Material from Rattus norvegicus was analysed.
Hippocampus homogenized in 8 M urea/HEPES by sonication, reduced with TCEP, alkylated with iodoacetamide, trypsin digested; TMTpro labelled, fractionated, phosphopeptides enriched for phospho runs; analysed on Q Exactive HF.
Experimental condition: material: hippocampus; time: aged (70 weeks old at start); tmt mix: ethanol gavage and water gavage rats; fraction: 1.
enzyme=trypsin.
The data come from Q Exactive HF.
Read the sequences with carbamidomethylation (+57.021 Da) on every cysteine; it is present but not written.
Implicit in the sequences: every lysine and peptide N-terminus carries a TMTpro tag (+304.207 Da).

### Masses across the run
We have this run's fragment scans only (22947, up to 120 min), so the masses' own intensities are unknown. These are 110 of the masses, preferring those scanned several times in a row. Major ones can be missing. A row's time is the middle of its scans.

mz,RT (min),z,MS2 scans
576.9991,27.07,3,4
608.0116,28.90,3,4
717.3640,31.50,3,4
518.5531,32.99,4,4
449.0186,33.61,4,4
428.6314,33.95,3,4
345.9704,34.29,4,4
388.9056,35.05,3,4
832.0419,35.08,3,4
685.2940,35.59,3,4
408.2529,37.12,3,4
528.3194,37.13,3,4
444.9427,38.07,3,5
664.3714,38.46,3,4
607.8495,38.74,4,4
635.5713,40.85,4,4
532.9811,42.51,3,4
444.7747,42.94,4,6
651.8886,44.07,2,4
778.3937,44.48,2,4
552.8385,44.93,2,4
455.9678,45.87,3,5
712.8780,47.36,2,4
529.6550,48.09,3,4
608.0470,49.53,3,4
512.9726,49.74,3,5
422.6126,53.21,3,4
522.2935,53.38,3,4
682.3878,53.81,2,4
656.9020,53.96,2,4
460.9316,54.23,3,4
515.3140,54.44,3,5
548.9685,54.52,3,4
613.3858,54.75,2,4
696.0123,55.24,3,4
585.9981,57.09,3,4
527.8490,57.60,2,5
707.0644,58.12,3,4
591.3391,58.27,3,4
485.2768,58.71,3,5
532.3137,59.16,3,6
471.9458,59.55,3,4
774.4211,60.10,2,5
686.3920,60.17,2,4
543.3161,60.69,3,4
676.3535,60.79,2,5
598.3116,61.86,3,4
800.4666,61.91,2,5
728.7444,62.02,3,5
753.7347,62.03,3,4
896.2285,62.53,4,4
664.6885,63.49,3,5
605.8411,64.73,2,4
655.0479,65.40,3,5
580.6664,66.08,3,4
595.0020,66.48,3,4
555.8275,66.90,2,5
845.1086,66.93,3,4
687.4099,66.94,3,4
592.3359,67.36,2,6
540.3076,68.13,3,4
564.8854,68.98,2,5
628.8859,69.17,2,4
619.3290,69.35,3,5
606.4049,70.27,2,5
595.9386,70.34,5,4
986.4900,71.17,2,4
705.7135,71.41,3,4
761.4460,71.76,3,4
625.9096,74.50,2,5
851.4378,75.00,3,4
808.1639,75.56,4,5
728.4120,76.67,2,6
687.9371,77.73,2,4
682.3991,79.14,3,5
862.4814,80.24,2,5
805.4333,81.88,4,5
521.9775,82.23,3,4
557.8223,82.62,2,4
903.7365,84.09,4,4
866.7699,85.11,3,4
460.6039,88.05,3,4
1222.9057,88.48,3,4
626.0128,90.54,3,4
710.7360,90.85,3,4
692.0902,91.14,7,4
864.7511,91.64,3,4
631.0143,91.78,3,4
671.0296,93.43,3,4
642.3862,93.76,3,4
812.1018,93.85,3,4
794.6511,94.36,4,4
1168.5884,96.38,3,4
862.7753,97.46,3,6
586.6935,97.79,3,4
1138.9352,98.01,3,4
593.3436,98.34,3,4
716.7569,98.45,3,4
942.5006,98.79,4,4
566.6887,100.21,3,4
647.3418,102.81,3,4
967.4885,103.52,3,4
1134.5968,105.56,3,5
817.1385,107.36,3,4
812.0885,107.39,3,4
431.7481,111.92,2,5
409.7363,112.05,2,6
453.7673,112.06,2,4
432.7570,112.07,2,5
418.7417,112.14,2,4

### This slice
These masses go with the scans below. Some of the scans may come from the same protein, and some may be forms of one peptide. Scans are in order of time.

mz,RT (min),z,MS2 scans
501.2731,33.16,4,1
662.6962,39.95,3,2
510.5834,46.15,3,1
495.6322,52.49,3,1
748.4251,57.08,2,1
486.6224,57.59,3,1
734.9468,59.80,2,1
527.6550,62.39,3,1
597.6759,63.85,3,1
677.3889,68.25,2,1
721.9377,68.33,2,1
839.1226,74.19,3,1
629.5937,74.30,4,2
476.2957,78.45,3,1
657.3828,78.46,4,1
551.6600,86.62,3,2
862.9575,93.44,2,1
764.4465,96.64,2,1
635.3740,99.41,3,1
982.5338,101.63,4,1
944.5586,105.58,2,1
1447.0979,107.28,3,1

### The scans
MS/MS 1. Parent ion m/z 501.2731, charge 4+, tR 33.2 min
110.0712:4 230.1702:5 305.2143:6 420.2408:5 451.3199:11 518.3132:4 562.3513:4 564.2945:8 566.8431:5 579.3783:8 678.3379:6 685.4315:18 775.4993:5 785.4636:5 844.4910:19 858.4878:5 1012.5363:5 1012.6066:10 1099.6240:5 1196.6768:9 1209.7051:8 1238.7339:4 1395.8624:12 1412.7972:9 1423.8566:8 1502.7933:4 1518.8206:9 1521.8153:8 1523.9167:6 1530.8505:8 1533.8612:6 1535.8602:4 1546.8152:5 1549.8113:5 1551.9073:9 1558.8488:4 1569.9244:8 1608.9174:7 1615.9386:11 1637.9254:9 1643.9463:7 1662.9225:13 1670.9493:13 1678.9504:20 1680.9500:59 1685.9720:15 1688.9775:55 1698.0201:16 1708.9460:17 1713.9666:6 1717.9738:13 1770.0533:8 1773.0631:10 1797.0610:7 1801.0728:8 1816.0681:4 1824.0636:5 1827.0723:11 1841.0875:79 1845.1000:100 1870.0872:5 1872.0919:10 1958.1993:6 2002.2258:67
Peaks accounted for: 110.07: imm H, 305.21: whole tag, 420.24: b1, 451.32: y1, 564.29: b3, 678.34: b4, 685.43: y3, 1099.62: y7, 1196.68: y8
Top candidate: DSGNQPPAM[+15.9949]VPHK
Match probability: 0.90
Could also be: none

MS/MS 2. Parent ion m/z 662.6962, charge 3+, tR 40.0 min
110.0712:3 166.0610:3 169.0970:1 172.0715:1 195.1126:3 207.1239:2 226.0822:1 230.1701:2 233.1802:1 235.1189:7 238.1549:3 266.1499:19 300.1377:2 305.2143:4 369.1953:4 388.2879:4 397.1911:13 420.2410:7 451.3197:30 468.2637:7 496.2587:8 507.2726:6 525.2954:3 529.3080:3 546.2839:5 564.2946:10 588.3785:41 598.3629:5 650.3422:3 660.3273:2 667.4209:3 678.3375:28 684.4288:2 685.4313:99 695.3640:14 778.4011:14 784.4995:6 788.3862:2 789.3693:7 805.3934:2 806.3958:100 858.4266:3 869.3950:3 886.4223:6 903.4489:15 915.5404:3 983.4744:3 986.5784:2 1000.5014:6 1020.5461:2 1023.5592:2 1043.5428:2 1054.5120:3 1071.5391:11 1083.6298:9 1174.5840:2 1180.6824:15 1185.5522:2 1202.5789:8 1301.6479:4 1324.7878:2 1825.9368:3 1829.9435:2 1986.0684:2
Relative to scan 1, this peptide measures about 16.00 Da lighter. Recurring here: that scan's b1, b3, b4, y1 and y3. Shifted by that mass: that scan's y7 to 1083.63, y8 to 1180.68.
Peaks accounted for: 110.07: imm H, 169.10: internal PA, 172.07: internal GN, 195.11: internal PP, 207.12: internal PH-CO, 235.12: internal PH, 266.15: internal PPA, 300.14: internal PAM, 305.21: whole tag, 397.19: internal PPAM, 420.24: b1, 451.32: y1, 496.26: internal PPAMV, 507.27: b2, 546.28: b3-H2O, 564.29: b3, 588.38: y2, 650.34: a4, 660.33: b4-H2O, 667.42: y3-H2O, 678.34: b4, 685.43: y3, 778.40: a5, 784.50: y4, 788.39: b5-H2O, 789.37: b5-NH3, 806.40: b5, 886.42: b6-NH3, 903.45: b6, 915.54: y5, 983.47: b7-NH3, 986.58: y6, 1000.50: b7, 1043.54: a8, 1054.51: b8-NH3, 1071.54: b8, 1083.63: y7, 1174.58: a9, 1180.68: y8, 1185.55: b9-NH3, 1202.58: b9, 1301.65: b10, 1986.07: p
Top candidate: DSGNQPPAMVPHK
Match probability: 0.99
Could also be: none

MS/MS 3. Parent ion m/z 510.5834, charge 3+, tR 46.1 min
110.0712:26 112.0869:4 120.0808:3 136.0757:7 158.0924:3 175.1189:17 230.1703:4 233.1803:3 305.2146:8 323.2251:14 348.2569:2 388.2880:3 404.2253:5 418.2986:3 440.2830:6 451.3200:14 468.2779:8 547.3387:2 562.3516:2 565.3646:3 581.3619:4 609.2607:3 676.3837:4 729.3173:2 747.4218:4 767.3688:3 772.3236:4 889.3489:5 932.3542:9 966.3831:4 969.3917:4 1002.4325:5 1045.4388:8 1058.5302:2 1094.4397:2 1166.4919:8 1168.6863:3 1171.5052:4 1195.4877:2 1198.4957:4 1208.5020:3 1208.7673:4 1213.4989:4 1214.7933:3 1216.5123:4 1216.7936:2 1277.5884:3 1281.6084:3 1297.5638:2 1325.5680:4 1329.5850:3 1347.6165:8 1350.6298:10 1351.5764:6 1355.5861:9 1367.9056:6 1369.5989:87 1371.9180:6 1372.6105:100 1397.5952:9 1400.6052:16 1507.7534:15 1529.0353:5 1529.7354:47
Peaks accounted for: 112.09: imm R-NH3, 136.08: imm Y, 158.09: y1-NH3, 175.12: y1, 305.21: whole tag, 404.23: y3, 440.28: a1, 468.28: b1, 581.36: b2, 609.26: y5-NH3, 772.32: y6-NH3, 932.35: y7-NH3, 1045.44: y8-NH3, 1529.74: p
Top candidate: YICYAEQTR, carrying a sodium ion in place of a proton (+21.982 Da) at an undetermined site
Match probability: 0.40
Could also be: none

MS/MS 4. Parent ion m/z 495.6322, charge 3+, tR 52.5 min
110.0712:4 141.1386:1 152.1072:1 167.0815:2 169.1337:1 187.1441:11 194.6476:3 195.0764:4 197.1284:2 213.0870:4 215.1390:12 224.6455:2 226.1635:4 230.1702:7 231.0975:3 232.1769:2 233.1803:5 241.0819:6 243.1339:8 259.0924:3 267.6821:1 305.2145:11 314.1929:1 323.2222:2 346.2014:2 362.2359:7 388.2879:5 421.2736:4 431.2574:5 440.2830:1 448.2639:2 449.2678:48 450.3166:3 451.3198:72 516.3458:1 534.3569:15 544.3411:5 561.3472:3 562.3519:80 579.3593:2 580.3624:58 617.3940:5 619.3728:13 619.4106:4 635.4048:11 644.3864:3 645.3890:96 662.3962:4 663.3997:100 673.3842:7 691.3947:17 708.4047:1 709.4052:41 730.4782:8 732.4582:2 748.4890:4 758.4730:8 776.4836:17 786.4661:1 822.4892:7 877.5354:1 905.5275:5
Peaks accounted for: 187.14: internal LT-CO, 197.13: internal LT-H2O, 215.14: internal LT, 226.16: y1 2+, 231.10: internal EE-CO, 241.08: internal EE-H2O, 243.13: internal LE, 259.09: internal EE, 305.21: whole tag, 346.20: y3-H2O 2+, 362.24: b1, 421.27: a2, 431.26: b2-H2O, 449.27: b2, 451.32: y1, 534.36: a3, 544.34: b3-H2O, 562.35: b3, 580.36: y2, 635.40: a4, 645.39: b4-H2O, 663.40: b4, 691.39: y3-H2O, 709.41: y3, 748.49: a5, 758.47: b5-H2O, 776.48: b5, 822.49: y4, 877.54: a6, 905.53: b6
Top candidate: GSLTLEEK
Match probability: 0.99
Could also be: none

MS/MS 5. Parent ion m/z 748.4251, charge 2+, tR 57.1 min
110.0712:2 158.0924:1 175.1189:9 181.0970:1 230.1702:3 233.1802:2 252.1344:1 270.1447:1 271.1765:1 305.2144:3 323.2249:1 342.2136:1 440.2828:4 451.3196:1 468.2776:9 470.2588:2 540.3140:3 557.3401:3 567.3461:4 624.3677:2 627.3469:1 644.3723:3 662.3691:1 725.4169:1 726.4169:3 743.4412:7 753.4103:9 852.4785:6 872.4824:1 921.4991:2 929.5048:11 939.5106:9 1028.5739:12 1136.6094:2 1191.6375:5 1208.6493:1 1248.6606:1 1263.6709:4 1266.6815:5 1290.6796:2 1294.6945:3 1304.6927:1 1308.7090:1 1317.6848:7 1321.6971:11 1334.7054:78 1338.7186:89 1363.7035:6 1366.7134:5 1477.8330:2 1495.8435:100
Peaks accounted for: 158.09: y1-NH3, 175.12: y1, 252.13: internal PTA-H2O, 270.14: internal PTA, 271.18: y2-NH3, 305.21: whole tag, 342.21: y3-NH3, 440.28: a1, 468.28: b1, 540.31: y5-NH3, 557.34: y5, 567.35: b2, 624.37: b3, 627.35: y6-NH3, 644.37: y6, 725.42: a4, 726.42: y7-NH3, 743.44: y7, 753.41: b4, 852.48: b5, 872.48: y8, 921.50: b6-H2O, 929.50: y9, 939.51: b6, 1028.57: y10, 1208.65: b9, 1495.84: p
Top candidate: YVGEVSPTALR
Match probability: 0.99
Could also be: none

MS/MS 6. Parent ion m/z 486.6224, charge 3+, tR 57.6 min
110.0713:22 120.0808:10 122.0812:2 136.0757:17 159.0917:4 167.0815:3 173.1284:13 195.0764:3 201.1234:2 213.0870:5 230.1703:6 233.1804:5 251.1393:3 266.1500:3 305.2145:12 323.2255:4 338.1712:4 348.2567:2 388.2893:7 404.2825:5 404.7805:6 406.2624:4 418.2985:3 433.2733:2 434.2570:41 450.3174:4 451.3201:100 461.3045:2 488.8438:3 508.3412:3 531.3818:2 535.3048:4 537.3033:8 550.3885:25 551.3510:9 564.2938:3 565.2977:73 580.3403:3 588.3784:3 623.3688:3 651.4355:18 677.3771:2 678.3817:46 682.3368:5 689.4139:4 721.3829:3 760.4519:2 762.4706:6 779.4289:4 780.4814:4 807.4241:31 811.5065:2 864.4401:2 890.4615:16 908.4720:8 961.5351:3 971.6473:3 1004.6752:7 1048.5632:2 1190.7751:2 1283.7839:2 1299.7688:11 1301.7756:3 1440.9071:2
Peaks accounted for: 173.13: internal TV-CO, 201.12: internal TV, 305.21: whole tag, 406.26: a1, 434.26: b1, 451.32: y1, 537.30: a2, 550.39: y2, 565.30: b2, 651.44: y3, 678.38: b3, 762.47: y4-H2O, 779.43: a4, 780.48: y4, 807.42: b4, 890.46: b5-H2O, 908.47: b5
Top candidate: EMLETVK
Match probability: 0.99
Could also be: none

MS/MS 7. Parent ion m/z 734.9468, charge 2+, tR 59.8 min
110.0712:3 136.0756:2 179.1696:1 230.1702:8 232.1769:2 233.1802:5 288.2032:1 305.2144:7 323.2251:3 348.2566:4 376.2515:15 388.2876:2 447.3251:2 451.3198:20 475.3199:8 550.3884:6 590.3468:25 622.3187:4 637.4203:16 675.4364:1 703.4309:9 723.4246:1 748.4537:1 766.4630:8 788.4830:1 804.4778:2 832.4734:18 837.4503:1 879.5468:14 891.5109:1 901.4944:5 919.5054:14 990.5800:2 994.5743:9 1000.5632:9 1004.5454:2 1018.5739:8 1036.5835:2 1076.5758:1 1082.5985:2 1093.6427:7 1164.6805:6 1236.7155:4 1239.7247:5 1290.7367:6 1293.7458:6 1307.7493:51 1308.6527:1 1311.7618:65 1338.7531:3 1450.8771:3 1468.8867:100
Peaks accounted for: 305.21: whole tag, 348.26: a1, 376.25: b1, 447.33: a2, 451.32: y1, 475.32: b2, 550.39: y2, 590.35: b3, 637.42: y3, 675.44: a4, 703.43: b4, 748.45: y4-H2O, 766.46: y4, 804.48: a5, 832.47: b5, 879.55: y5, 891.51: a6, 901.49: b6-H2O, 919.51: b6, 990.58: a7, 994.57: y6, 1000.56: b7-H2O, 1018.57: b7, 1093.64: y7, 1468.89: p
Top candidate: AVDLESVK
Match probability: 0.99
Could also be: none

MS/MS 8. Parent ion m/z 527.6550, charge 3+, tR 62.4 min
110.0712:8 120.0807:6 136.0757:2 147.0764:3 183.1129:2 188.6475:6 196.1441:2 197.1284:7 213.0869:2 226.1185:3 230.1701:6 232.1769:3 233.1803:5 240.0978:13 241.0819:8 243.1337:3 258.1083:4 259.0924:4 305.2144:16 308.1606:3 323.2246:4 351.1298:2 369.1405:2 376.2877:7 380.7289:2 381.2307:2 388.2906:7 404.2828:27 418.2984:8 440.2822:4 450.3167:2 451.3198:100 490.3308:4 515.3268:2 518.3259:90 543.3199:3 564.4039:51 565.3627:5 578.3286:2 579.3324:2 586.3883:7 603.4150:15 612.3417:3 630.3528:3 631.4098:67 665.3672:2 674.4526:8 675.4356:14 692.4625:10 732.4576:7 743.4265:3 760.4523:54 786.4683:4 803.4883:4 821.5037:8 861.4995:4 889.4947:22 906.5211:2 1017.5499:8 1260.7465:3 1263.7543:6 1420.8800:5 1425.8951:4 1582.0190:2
Peaks accounted for: 240.10: internal EQ-H2O, 241.08: internal EE-H2O, 243.13: internal LE, 258.11: internal EQ, 259.09: internal EE, 305.21: whole tag, 376.29: a1, 404.28: b1, 451.32: y1, 490.33: a2, 518.33: b2, 564.40: y2, 603.42: a3, 631.41: b3, 674.45: y3-H2O, 675.44: y3-NH3, 692.46: y3, 732.46: a4, 743.43: b4-NH3, 760.45: b4, 803.49: y4-H2O, 821.50: y4, 861.50: a5, 889.49: b5, 1017.55: b6
Top candidate: VNLEEQLK
Match probability: 0.99
Could also be: none

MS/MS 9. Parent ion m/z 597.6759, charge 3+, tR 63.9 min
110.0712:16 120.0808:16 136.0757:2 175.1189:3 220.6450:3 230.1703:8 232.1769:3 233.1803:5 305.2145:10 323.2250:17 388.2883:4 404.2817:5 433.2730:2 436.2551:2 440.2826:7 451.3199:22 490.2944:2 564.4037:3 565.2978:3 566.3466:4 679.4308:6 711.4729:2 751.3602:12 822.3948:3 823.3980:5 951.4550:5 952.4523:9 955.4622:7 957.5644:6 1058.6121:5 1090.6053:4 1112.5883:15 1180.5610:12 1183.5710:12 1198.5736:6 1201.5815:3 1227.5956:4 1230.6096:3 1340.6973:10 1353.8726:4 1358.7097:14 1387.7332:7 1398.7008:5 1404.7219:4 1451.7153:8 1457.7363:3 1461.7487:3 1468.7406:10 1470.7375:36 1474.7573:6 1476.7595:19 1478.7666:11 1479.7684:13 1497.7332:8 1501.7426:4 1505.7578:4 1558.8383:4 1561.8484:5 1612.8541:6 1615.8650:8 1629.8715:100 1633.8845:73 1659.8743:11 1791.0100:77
Peaks accounted for: nothing assigned
Top candidate: no confident match

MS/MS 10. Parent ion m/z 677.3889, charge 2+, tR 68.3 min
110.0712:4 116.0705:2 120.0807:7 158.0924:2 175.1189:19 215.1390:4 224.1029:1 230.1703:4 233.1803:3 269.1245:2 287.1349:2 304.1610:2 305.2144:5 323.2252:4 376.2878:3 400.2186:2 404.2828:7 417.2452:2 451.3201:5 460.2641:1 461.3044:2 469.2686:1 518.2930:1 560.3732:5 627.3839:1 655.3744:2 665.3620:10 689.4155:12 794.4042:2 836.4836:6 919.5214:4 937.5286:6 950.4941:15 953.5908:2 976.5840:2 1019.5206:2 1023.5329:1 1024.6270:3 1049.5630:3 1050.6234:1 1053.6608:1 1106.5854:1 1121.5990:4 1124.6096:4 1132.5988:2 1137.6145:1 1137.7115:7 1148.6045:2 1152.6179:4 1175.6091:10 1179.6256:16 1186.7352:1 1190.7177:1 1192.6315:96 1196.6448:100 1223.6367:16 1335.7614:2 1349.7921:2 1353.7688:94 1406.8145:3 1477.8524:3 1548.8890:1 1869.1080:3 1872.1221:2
Peaks accounted for: 120.08: imm F, 158.09: y1-NH3, 175.12: y1, 287.13: y2-NH3, 304.16: y2, 305.21: whole tag, 376.29: a1, 400.22: y3-NH3, 404.28: b1, 417.25: y3, 461.30: b2, 518.29: y4, 560.37: b3, 665.36: y5, 689.42: b4, 794.40: y6, 836.48: b5, 919.52: b6-H2O, 937.53: b6, 950.49: y8, 1050.62: b7, 1353.77: p
Top candidate: VGVEFTLER
Match probability: 0.99
Could also be: none

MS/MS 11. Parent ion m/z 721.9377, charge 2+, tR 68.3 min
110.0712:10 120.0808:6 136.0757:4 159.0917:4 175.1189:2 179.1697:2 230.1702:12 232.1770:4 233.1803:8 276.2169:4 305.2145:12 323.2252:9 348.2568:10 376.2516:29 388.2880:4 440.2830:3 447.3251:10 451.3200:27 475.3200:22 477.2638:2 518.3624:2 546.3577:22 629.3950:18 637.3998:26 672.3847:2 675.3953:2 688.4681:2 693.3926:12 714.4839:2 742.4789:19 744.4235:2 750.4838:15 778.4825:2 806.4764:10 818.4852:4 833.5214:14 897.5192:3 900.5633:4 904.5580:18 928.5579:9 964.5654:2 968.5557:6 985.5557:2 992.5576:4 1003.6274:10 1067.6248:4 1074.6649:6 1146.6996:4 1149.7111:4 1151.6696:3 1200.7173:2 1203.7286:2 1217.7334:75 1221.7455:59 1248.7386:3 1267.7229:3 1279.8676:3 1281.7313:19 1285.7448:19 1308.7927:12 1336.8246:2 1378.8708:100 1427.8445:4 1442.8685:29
Peaks accounted for: 159.09: imm W, 305.21: whole tag, 348.26: a1, 376.25: b1, 447.33: a2, 451.32: y1, 475.32: b2, 518.36: a3, 546.36: b3, 629.40: b4-CH4SO, 637.40: y2, 693.39: b4, 742.48: b5-CH4SO, 750.48: y3, 778.48: a5, 806.48: b5, 833.52: y4-CH4SO, 897.52: y4, 904.56: y5-CH4SO, 928.56: b6-CH4SO, 964.57: a6, 968.56: y5, 992.56: b6, 1003.63: y6-CH4SO, 1067.62: y6, 1442.87: p
Top candidate: AVAM[+15.9949]LWK
Match probability: 0.99
Could also be: none

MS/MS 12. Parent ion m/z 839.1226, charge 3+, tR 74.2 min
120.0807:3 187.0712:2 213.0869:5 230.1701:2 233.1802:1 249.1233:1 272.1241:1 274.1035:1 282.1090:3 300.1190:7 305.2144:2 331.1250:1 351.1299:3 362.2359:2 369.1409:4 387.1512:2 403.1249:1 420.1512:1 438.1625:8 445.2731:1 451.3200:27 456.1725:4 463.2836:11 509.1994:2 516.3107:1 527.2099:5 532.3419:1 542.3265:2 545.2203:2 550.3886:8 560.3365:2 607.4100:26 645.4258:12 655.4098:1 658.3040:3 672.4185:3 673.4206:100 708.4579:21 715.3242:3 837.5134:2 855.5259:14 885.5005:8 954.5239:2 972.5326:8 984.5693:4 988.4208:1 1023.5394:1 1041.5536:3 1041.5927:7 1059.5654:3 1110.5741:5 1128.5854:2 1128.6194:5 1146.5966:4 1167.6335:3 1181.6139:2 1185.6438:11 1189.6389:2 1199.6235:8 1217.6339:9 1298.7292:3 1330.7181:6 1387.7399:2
Peaks accounted for: 120.08: imm F, 187.07: internal GE, 213.09: internal PD, 249.12: internal FT, 274.10: internal SGE, 282.11: internal PDS-H2O, 300.12: internal PDS, 305.21: whole tag, 331.13: internal GSGE, 362.24: b1, 387.15: internal PDSS, 445.27: b2-H2O, 451.32: y1, 463.28: b2, 532.34: a3, 542.33: b3-H2O, 545.22: internal PDSSSA, 550.39: y2, 560.34: b3, 607.41: y3, 645.43: a4, 655.41: b4-H2O, 673.42: b4, 708.46: y4, 837.51: y5-H2O, 855.53: y5, 885.50: b6, 954.52: b7-H2O, 972.53: b7, 984.57: y6, 1041.55: b8-H2O, 1041.59: y7, 1059.57: b8, 1128.59: b9-H2O, 1128.62: y8, 1146.60: b9, 1167.63: y9-H2O, 1185.64: y9, 1189.64: a10, 1199.62: b10-H2O, 1217.63: b10, 1298.73: y10, 1330.72: b11, 1387.74: b12
Top candidate: GTPIPDSSSALGSGEFTGVK
Match probability: 0.99
Could also be: none

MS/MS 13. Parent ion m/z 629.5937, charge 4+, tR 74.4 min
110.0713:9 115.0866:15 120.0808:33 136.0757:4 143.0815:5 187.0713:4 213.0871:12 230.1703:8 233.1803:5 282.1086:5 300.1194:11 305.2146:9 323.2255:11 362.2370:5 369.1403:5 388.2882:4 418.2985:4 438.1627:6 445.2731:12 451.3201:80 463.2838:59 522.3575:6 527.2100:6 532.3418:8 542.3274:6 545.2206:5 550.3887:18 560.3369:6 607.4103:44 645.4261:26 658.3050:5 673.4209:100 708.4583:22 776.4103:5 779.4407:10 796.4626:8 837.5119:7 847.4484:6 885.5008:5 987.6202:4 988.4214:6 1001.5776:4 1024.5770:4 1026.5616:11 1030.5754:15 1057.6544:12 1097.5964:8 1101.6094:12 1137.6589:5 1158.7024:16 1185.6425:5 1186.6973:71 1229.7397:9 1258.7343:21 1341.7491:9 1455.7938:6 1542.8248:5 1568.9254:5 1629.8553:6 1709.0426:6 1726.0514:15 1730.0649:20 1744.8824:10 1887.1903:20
The same neutral mass as scan 12, in a different charge state and at about the same time. The peaks in common include scan 12's b3, b4, b6, y1, y2, y3, y4 and y9.
Peaks accounted for: 120.08: imm F, 187.07: internal GE, 213.09: internal PD, 282.11: internal PDS-H2O, 300.12: internal PDS, 305.21: whole tag, 362.24: b1, 445.27: b2-H2O, 451.32: y1, 463.28: b2, 532.34: a3, 542.33: b3-H2O, 545.22: internal PDSSSA, 550.39: y2, 560.34: b3, 607.41: y3, 645.43: a4, 673.42: b4, 708.46: y4, 837.51: y5-H2O, 885.50: b6, 1185.64: y9
Top candidate: GTPIPDSSSALGSGEFTGVK
Match probability: 0.99
Could also be: none

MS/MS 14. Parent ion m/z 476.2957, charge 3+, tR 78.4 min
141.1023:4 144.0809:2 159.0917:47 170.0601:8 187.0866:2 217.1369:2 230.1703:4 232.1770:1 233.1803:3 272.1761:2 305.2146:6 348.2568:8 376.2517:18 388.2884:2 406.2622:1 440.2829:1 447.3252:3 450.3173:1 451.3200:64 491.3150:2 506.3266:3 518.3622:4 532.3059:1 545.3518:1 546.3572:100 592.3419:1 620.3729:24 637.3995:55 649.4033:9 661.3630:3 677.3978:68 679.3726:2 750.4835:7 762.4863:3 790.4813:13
Against scan 11, this peptide measures about 16.00 Da lighter. Recurring here: scan 11's b1, b3, y1, y2 and y3. Moved by the same mass: that scan's b4 to 677.40, b5 to 790.48.
Peaks accounted for: 159.09: imm W, 305.21: whole tag, 348.26: a1, 376.25: b1, 447.33: a2, 451.32: y1, 518.36: a3, 546.36: b3, 620.37: y2-NH3, 637.40: y2, 649.40: a4, 677.40: b4, 750.48: y3, 762.49: a5, 790.48: b5
Top candidate: AVAMLWK
Match probability: 0.98
Could also be: none

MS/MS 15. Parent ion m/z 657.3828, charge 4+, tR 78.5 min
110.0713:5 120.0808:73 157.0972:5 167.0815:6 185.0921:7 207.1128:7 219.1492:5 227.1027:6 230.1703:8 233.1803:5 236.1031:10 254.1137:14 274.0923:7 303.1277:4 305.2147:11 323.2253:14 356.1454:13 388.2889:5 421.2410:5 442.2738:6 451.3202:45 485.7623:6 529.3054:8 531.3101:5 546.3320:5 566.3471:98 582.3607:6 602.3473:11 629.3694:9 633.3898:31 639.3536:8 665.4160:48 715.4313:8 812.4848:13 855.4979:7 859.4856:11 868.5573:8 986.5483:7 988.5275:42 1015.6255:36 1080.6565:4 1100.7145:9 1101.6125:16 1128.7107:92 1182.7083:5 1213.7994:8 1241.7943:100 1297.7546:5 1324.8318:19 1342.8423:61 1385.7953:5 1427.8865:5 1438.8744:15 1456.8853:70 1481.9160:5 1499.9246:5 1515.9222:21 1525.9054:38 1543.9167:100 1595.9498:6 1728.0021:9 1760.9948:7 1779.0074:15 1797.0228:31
Peaks accounted for: 120.08: imm F, 157.10: internal SP-CO, 167.08: internal SP-H2O, 185.09: internal SP, 303.13: internal TNS, 305.21: whole tag, 451.32: y1, 566.35: y2, 665.42: y3, 812.48: y4, 855.50: b10-H2O 2+, 868.56: b2, 986.55: y6, 1015.63: b3, 1100.71: a4, 1128.71: b4, 1213.80: a5, 1241.79: b5, 1324.83: b6-H2O, 1342.84: b6, 1438.87: b7-H2O, 1456.89: b7, 1515.92: a8, 1525.91: b8-H2O, 1543.92: b8, 1728.00: b10, 1797.02: b11-H2O
Top candidate: KMFLITNSPSSFVDK
Match probability: 0.99
Could also be: none

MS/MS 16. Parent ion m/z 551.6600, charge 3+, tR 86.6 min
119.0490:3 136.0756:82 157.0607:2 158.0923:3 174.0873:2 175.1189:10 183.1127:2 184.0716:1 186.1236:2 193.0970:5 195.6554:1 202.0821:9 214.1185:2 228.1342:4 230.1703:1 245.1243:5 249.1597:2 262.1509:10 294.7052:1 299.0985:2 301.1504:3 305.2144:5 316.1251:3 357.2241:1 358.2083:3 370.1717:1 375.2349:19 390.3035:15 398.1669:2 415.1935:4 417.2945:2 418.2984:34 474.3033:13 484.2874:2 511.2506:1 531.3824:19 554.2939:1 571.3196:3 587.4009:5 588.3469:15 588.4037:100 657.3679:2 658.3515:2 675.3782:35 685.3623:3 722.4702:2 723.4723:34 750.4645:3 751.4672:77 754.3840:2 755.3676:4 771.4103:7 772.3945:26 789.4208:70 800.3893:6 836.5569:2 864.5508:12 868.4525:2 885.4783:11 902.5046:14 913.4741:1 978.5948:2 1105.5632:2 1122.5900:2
Peaks accounted for: 136.08: imm Y, 158.09: y1-NH3, 174.09: internal NS-CO, 175.12: y1, 184.07: internal NS-H2O, 186.12: internal NV-CO, 202.08: internal NS, 214.12: internal NV, 228.13: internal LN, 245.12: y2-NH3, 262.15: y2, 301.15: internal SNV, 305.21: whole tag, 316.13: internal NSN, 357.22: y3-H2O, 358.21: y3-NH3, 375.23: y3, 390.30: a1, 415.19: internal NSNV, 418.30: b1, 474.30: y4, 531.38: b2, 571.32: y5-NH3, 588.35: y5, 588.40: b3, 657.37: y6-H2O, 658.35: y6-NH3, 675.38: y6, 723.47: a4, 751.47: b4, 771.41: y7-H2O, 772.39: y7-NH3, 789.42: y7, 836.56: a5, 864.55: b5, 885.48: y8-NH3, 902.50: y8, 978.59: b6, 1105.56: y10-NH3, 1122.59: y10
Top candidate: ILGYLNSNVLSR
Match probability: 0.99
Could also be: none

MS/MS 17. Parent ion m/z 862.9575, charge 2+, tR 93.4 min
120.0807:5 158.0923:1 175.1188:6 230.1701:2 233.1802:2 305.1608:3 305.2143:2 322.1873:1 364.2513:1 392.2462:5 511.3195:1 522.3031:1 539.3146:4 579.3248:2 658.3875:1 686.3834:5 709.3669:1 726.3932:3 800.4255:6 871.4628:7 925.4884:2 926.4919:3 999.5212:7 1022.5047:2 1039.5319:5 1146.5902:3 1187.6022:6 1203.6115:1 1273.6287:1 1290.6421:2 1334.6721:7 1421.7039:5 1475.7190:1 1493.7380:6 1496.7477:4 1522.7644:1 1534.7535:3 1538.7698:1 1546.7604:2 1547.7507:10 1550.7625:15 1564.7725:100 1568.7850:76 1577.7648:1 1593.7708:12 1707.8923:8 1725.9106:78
Peaks accounted for: 120.08: imm F, 158.09: y1-NH3, 175.12: y1, 305.16: y2-NH3, 305.21: whole tag, 322.19: y2, 364.25: a1, 392.25: b1, 511.32: a2, 522.30: y4, 539.31: b2, 579.32: y5, 658.39: a3, 686.38: b3, 709.37: y6-NH3, 726.39: y6, 800.43: b4, 871.46: b5, 925.49: y8, 999.52: b6, 1022.50: y9-NH3, 1039.53: y9, 1146.59: b7, 1203.61: b8, 1290.64: b9
Top candidate: SFFNAQFGSLFR
Match probability: 0.99
Could also be: none

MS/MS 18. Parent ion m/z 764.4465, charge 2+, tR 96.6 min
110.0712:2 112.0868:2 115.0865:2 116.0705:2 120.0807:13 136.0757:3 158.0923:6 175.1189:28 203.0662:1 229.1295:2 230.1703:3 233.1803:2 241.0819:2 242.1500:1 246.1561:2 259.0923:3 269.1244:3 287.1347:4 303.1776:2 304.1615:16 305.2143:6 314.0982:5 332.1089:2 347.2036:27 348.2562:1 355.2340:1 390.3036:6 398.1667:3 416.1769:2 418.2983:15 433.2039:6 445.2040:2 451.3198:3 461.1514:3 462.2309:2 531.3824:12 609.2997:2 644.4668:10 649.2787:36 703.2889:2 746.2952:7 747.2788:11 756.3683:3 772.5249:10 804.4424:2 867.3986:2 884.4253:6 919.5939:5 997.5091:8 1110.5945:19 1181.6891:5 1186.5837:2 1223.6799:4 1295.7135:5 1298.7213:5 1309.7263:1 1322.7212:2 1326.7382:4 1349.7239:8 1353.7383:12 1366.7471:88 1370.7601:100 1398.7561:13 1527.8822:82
Peaks accounted for: 112.09: imm R-NH3, 120.08: imm F, 158.09: y1-NH3, 175.12: y1, 229.13: y2-NH3, 246.16: y2, 305.21: whole tag, 347.20: y3, 355.23: internal LIQ, 390.30: a1, 418.30: b1, 445.20: y4-NH3, 462.23: y4, 531.38: b2, 609.30: y5, 644.47: b3, 756.37: y6, 772.52: b4, 867.40: y7-NH3, 884.43: y7, 919.59: b5, 997.51: y8, 1110.59: y9, 1181.69: b7, 1527.88: p
Top candidate: ILIQFFDTAR
Match probability: 0.99
Could also be: none

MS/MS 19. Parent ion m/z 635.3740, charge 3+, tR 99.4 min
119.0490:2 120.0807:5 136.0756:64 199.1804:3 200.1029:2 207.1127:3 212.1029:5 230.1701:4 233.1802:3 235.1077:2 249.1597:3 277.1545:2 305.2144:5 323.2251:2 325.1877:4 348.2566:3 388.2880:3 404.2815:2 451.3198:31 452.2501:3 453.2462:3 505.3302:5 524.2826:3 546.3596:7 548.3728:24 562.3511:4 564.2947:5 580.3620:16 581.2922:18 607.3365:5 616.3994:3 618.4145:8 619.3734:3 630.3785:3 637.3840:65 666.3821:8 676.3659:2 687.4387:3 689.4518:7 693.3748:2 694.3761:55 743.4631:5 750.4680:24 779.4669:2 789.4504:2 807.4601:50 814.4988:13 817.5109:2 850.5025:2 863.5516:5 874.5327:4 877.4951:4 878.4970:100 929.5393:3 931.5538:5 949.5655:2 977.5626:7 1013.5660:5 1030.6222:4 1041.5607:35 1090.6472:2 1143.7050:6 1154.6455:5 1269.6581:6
Peaks accounted for: 136.08: imm Y, 207.11: internal AY-CO, 235.11: internal AY, 249.16: internal YL-CO, 277.15: internal YL, 305.21: whole tag, 451.32: y1, 452.25: b1, 562.35: y2-H2O, 580.36: y2, 581.29: b2, 619.37: y3-H2O, 630.38: b3-CH4SO, 637.38: y3, 666.38: a3, 676.37: b3-H2O, 694.38: b3, 743.46: b4-CH4SO, 750.47: y4, 779.47: a4, 789.45: b4-H2O, 807.46: b4, 814.50: b5-CH4SO, 850.50: a5, 863.55: y5, 878.50: b5, 977.56: b6-CH4SO, 1013.57: a6, 1041.56: b6, 1090.65: b7-CH4SO, 1154.65: b7
Top candidate: M[+15.9949]ELLAYLLGEK
Match probability: 0.99
Could also be: none
Likely interfering peptide: VTIAQGGVLPNIQAVLLPK, 4+, precursor 635.65. Ions: 505.33: b2, 548.37: y2, 618.41: b3, 689.45: b4, 817.51: b5, 874.53: b6, 931.55: b7, 1030.62: b8, 1143.71: b9

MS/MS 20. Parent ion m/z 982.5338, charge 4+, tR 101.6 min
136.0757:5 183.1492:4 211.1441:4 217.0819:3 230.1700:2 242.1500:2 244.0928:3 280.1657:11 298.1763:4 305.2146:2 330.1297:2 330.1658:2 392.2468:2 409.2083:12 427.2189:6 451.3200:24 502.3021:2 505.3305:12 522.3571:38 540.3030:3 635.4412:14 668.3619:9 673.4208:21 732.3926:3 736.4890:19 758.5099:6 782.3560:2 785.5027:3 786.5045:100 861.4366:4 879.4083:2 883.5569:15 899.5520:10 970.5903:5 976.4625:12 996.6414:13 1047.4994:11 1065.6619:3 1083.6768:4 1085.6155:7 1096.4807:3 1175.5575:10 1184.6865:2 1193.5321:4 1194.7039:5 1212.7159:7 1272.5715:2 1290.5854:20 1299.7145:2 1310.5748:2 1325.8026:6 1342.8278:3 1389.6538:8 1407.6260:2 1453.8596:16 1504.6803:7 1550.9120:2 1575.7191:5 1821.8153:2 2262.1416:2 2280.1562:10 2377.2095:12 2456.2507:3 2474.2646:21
Peaks accounted for: 136.08: imm Y, 183.15: internal LP-CO, 211.14: internal LP, 217.08: internal SE, 242.15: internal LQ, 244.09: internal QD, 280.17: internal PLS-H2O, 298.18: internal PLS, 305.21: whole tag, 330.13: internal DVD, 330.17: internal LSE, 392.25: b1, 427.22: internal PLSE, 451.32: y1, 502.30: internal PPPPL, 505.33: b2, 522.36: y2, 540.30: internal PLSEL, 635.44: y3, 668.36: internal PLSELQ, 673.42: b4, 736.49: y4, 758.51: a5, 786.50: b5, 883.56: b6, 899.55: y5, 970.59: y6, 996.64: b7, 1065.66: b8-H2O, 1083.68: b8, 1085.62: y7, 1184.69: y8, 1194.70: b9-H2O, 1212.72: b9, 1299.71: y9, 1325.80: b10, 1453.86: b11, 1550.91: b12, 2262.14: y18-H2O, 2280.16: y18, 2377.21: y19, 2456.25: y20-H2O, 2474.26: y20
Top candidate: SLPALPLSELQPPPPLTEEDAQDVDAYTLAK
Match probability: 0.99
Could also be: none

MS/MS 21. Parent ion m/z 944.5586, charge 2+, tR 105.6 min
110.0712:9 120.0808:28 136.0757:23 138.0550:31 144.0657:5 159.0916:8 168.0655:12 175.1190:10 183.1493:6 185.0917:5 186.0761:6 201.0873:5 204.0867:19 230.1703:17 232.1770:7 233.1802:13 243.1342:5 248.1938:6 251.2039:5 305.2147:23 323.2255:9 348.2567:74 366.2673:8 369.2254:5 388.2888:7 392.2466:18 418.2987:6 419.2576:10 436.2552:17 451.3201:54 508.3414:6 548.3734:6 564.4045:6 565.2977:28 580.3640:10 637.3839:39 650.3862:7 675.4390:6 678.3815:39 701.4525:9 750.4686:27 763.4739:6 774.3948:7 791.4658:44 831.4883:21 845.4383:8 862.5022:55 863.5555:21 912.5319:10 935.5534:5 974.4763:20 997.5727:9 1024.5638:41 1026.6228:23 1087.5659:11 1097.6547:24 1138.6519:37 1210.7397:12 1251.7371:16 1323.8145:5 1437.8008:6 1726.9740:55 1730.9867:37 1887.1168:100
Compared with scan 19, the neutral mass is about 16.00 Da lighter. The peaks in common include that scan's y1, y2, y3, y4 and y5. Moved by the same mass: that scan's b1 to 436.26, b2 to 565.30, b3 to 678.38, b4 to 791.47, b5 to 862.50.
Peaks accounted for: 136.08: imm Y, 243.13: internal EL, 305.21: whole tag, 436.26: b1, 451.32: y1, 565.30: b2, 580.36: y2, 637.38: y3, 650.39: a3, 678.38: b3, 750.47: y4, 763.47: a4, 791.47: b4, 862.50: b5, 863.56: y5, 935.55: p-H2O 2+, 1026.62: y6, 1097.65: y7, 1138.65: b7, 1210.74: y8, 1251.74: b8, 1323.81: y9, 1437.80: b10
Top candidate: MELLAYLLGEK
Match probability: 0.99
Could also be: none

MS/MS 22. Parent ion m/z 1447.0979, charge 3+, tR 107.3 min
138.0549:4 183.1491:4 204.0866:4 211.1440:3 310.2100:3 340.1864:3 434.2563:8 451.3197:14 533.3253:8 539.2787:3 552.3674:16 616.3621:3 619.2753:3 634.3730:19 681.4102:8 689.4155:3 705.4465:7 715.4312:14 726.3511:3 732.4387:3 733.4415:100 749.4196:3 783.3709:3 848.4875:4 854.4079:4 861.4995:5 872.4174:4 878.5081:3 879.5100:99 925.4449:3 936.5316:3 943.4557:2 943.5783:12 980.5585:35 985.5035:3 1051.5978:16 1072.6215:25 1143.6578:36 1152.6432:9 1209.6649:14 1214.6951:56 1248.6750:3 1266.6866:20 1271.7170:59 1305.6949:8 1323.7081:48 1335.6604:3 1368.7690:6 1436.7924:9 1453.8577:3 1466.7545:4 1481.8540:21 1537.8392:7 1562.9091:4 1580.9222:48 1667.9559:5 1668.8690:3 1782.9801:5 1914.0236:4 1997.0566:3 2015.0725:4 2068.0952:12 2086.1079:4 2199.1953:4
Peaks accounted for: 183.15: internal PL-CO, 211.14: internal PL, 310.21: internal VPL, 340.19: internal PLE, 434.26: b1, 451.32: y1, 533.33: b2, 539.28: internal PLEAAG, 552.37: y2, 616.36: b3-H2O, 634.37: b3, 681.41: y3, 705.45: a4, 715.43: b4-H2O, 733.44: b4, 861.50: y5-H2O, 879.51: y5, 943.58: b6, 980.56: y6, 1051.60: y7, 1072.62: b7, 1143.66: b8, 1152.64: y8, 1209.66: y9, 1214.70: b9, 1248.68: y10-H2O, 1266.69: y10, 1271.72: b10, 1305.69: y11-H2O, 1323.71: y11, 1368.77: b11, 1436.79: y12, 1453.86: a12, 1481.85: b12, 1537.84: y13, 1562.91: b13-H2O, 1580.92: b13, 1667.96: b14, 1668.87: y14, 1782.98: b15, 1914.02: b16, 1997.06: b17-H2O, 2015.07: b17, 2068.10: b18-H2O, 2086.11: b18, 2199.20: b19
Top candidate: EVTVPLEAAGPLVSDMTAILETEMTLGGGTATPTETK
Match probability: 0.99
Could also be: none

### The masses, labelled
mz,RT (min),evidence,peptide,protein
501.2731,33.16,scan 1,DSGNQPPAM[+15.9949]VPHK,Gstk1
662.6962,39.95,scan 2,DSGNQPPAMVPHK,Gstk1
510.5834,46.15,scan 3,"YICYAEQTR plus a sodium ion in place of a proton (+21.982 Da), site not determined (only a guess)","Nt5dc3, if the peptide is right"
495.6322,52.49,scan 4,GSLTLEEK,Scyl2
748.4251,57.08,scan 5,YVGEVSPTALR,Slc2a1
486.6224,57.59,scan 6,EMLETVK,Eif4g3
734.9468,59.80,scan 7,AVDLESVK,Map4
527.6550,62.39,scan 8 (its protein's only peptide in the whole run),VNLEEQLK,Rabep1 (rests on one peptide)
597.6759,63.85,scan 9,unassigned,-
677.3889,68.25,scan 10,VGVEFTLER,Eif4g3
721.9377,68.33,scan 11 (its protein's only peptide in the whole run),AVAM[+15.9949]LWK,Sdhd (rests on one peptide)
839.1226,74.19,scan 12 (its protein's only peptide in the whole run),GTPIPDSSSALGSGEFTGVK,Eps15l1 (rests on one peptide)
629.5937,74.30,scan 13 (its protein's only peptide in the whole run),GTPIPDSSSALGSGEFTGVK,Eps15l1 (rests on one peptide)
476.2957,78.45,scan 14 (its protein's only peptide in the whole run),AVAMLWK,Sdhd (rests on one peptide)
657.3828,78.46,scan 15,KMFLITNSPSSFVDK,Nt5dc3
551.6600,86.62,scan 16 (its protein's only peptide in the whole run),ILGYLNSNVLSR,Slc6a17 (rests on one peptide)
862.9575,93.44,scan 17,SFFNAQFGSLFR,Nt5dc3
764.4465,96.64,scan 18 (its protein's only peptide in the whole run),ILIQFFDTAR,Slc35b1 (rests on one peptide)
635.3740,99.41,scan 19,M[+15.9949]ELLAYLLGEK,Gstk1
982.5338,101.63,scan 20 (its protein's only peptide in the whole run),SLPALPLSELQPPPPLTEEDAQDVDAYTLAK,Cdc23 (rests on one peptide)
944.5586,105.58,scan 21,MELLAYLLGEK,Gstk1
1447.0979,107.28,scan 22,EVTVPLEAAGPLVSDMTAILETEMTLGGGTATPTETK,Map4

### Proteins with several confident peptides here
- Scans 1, 2, 19 and 21: 2 peptides of Glutathione S-transferase kappa 1 (Gstk1, P24473). These scans cover residues 50-62 and 203-213 of its 226 residues.
- Scans 6 and 10: 2 peptides of Eukaryotic translation initiation factor 4 gamma, 3 (Eif4g3, A0A8I6A378). These scans cover residues 1356-1362 and 1445-1453 of its 1769 residues.
- Scans 7 and 22: 2 peptides of Microtubule-associated protein 4 (Map4, Q5M7W5). These scans cover residues 226-233 and 434-470 of its 1057 residues.
- Scans 15 and 17: 2 peptides of 5'-nucleotidase domain containing 3 (Nt5dc3, D3ZAI6). These scans cover residues 292-306 and 468-479 of its 546 residues. Scan 3 may belong here too.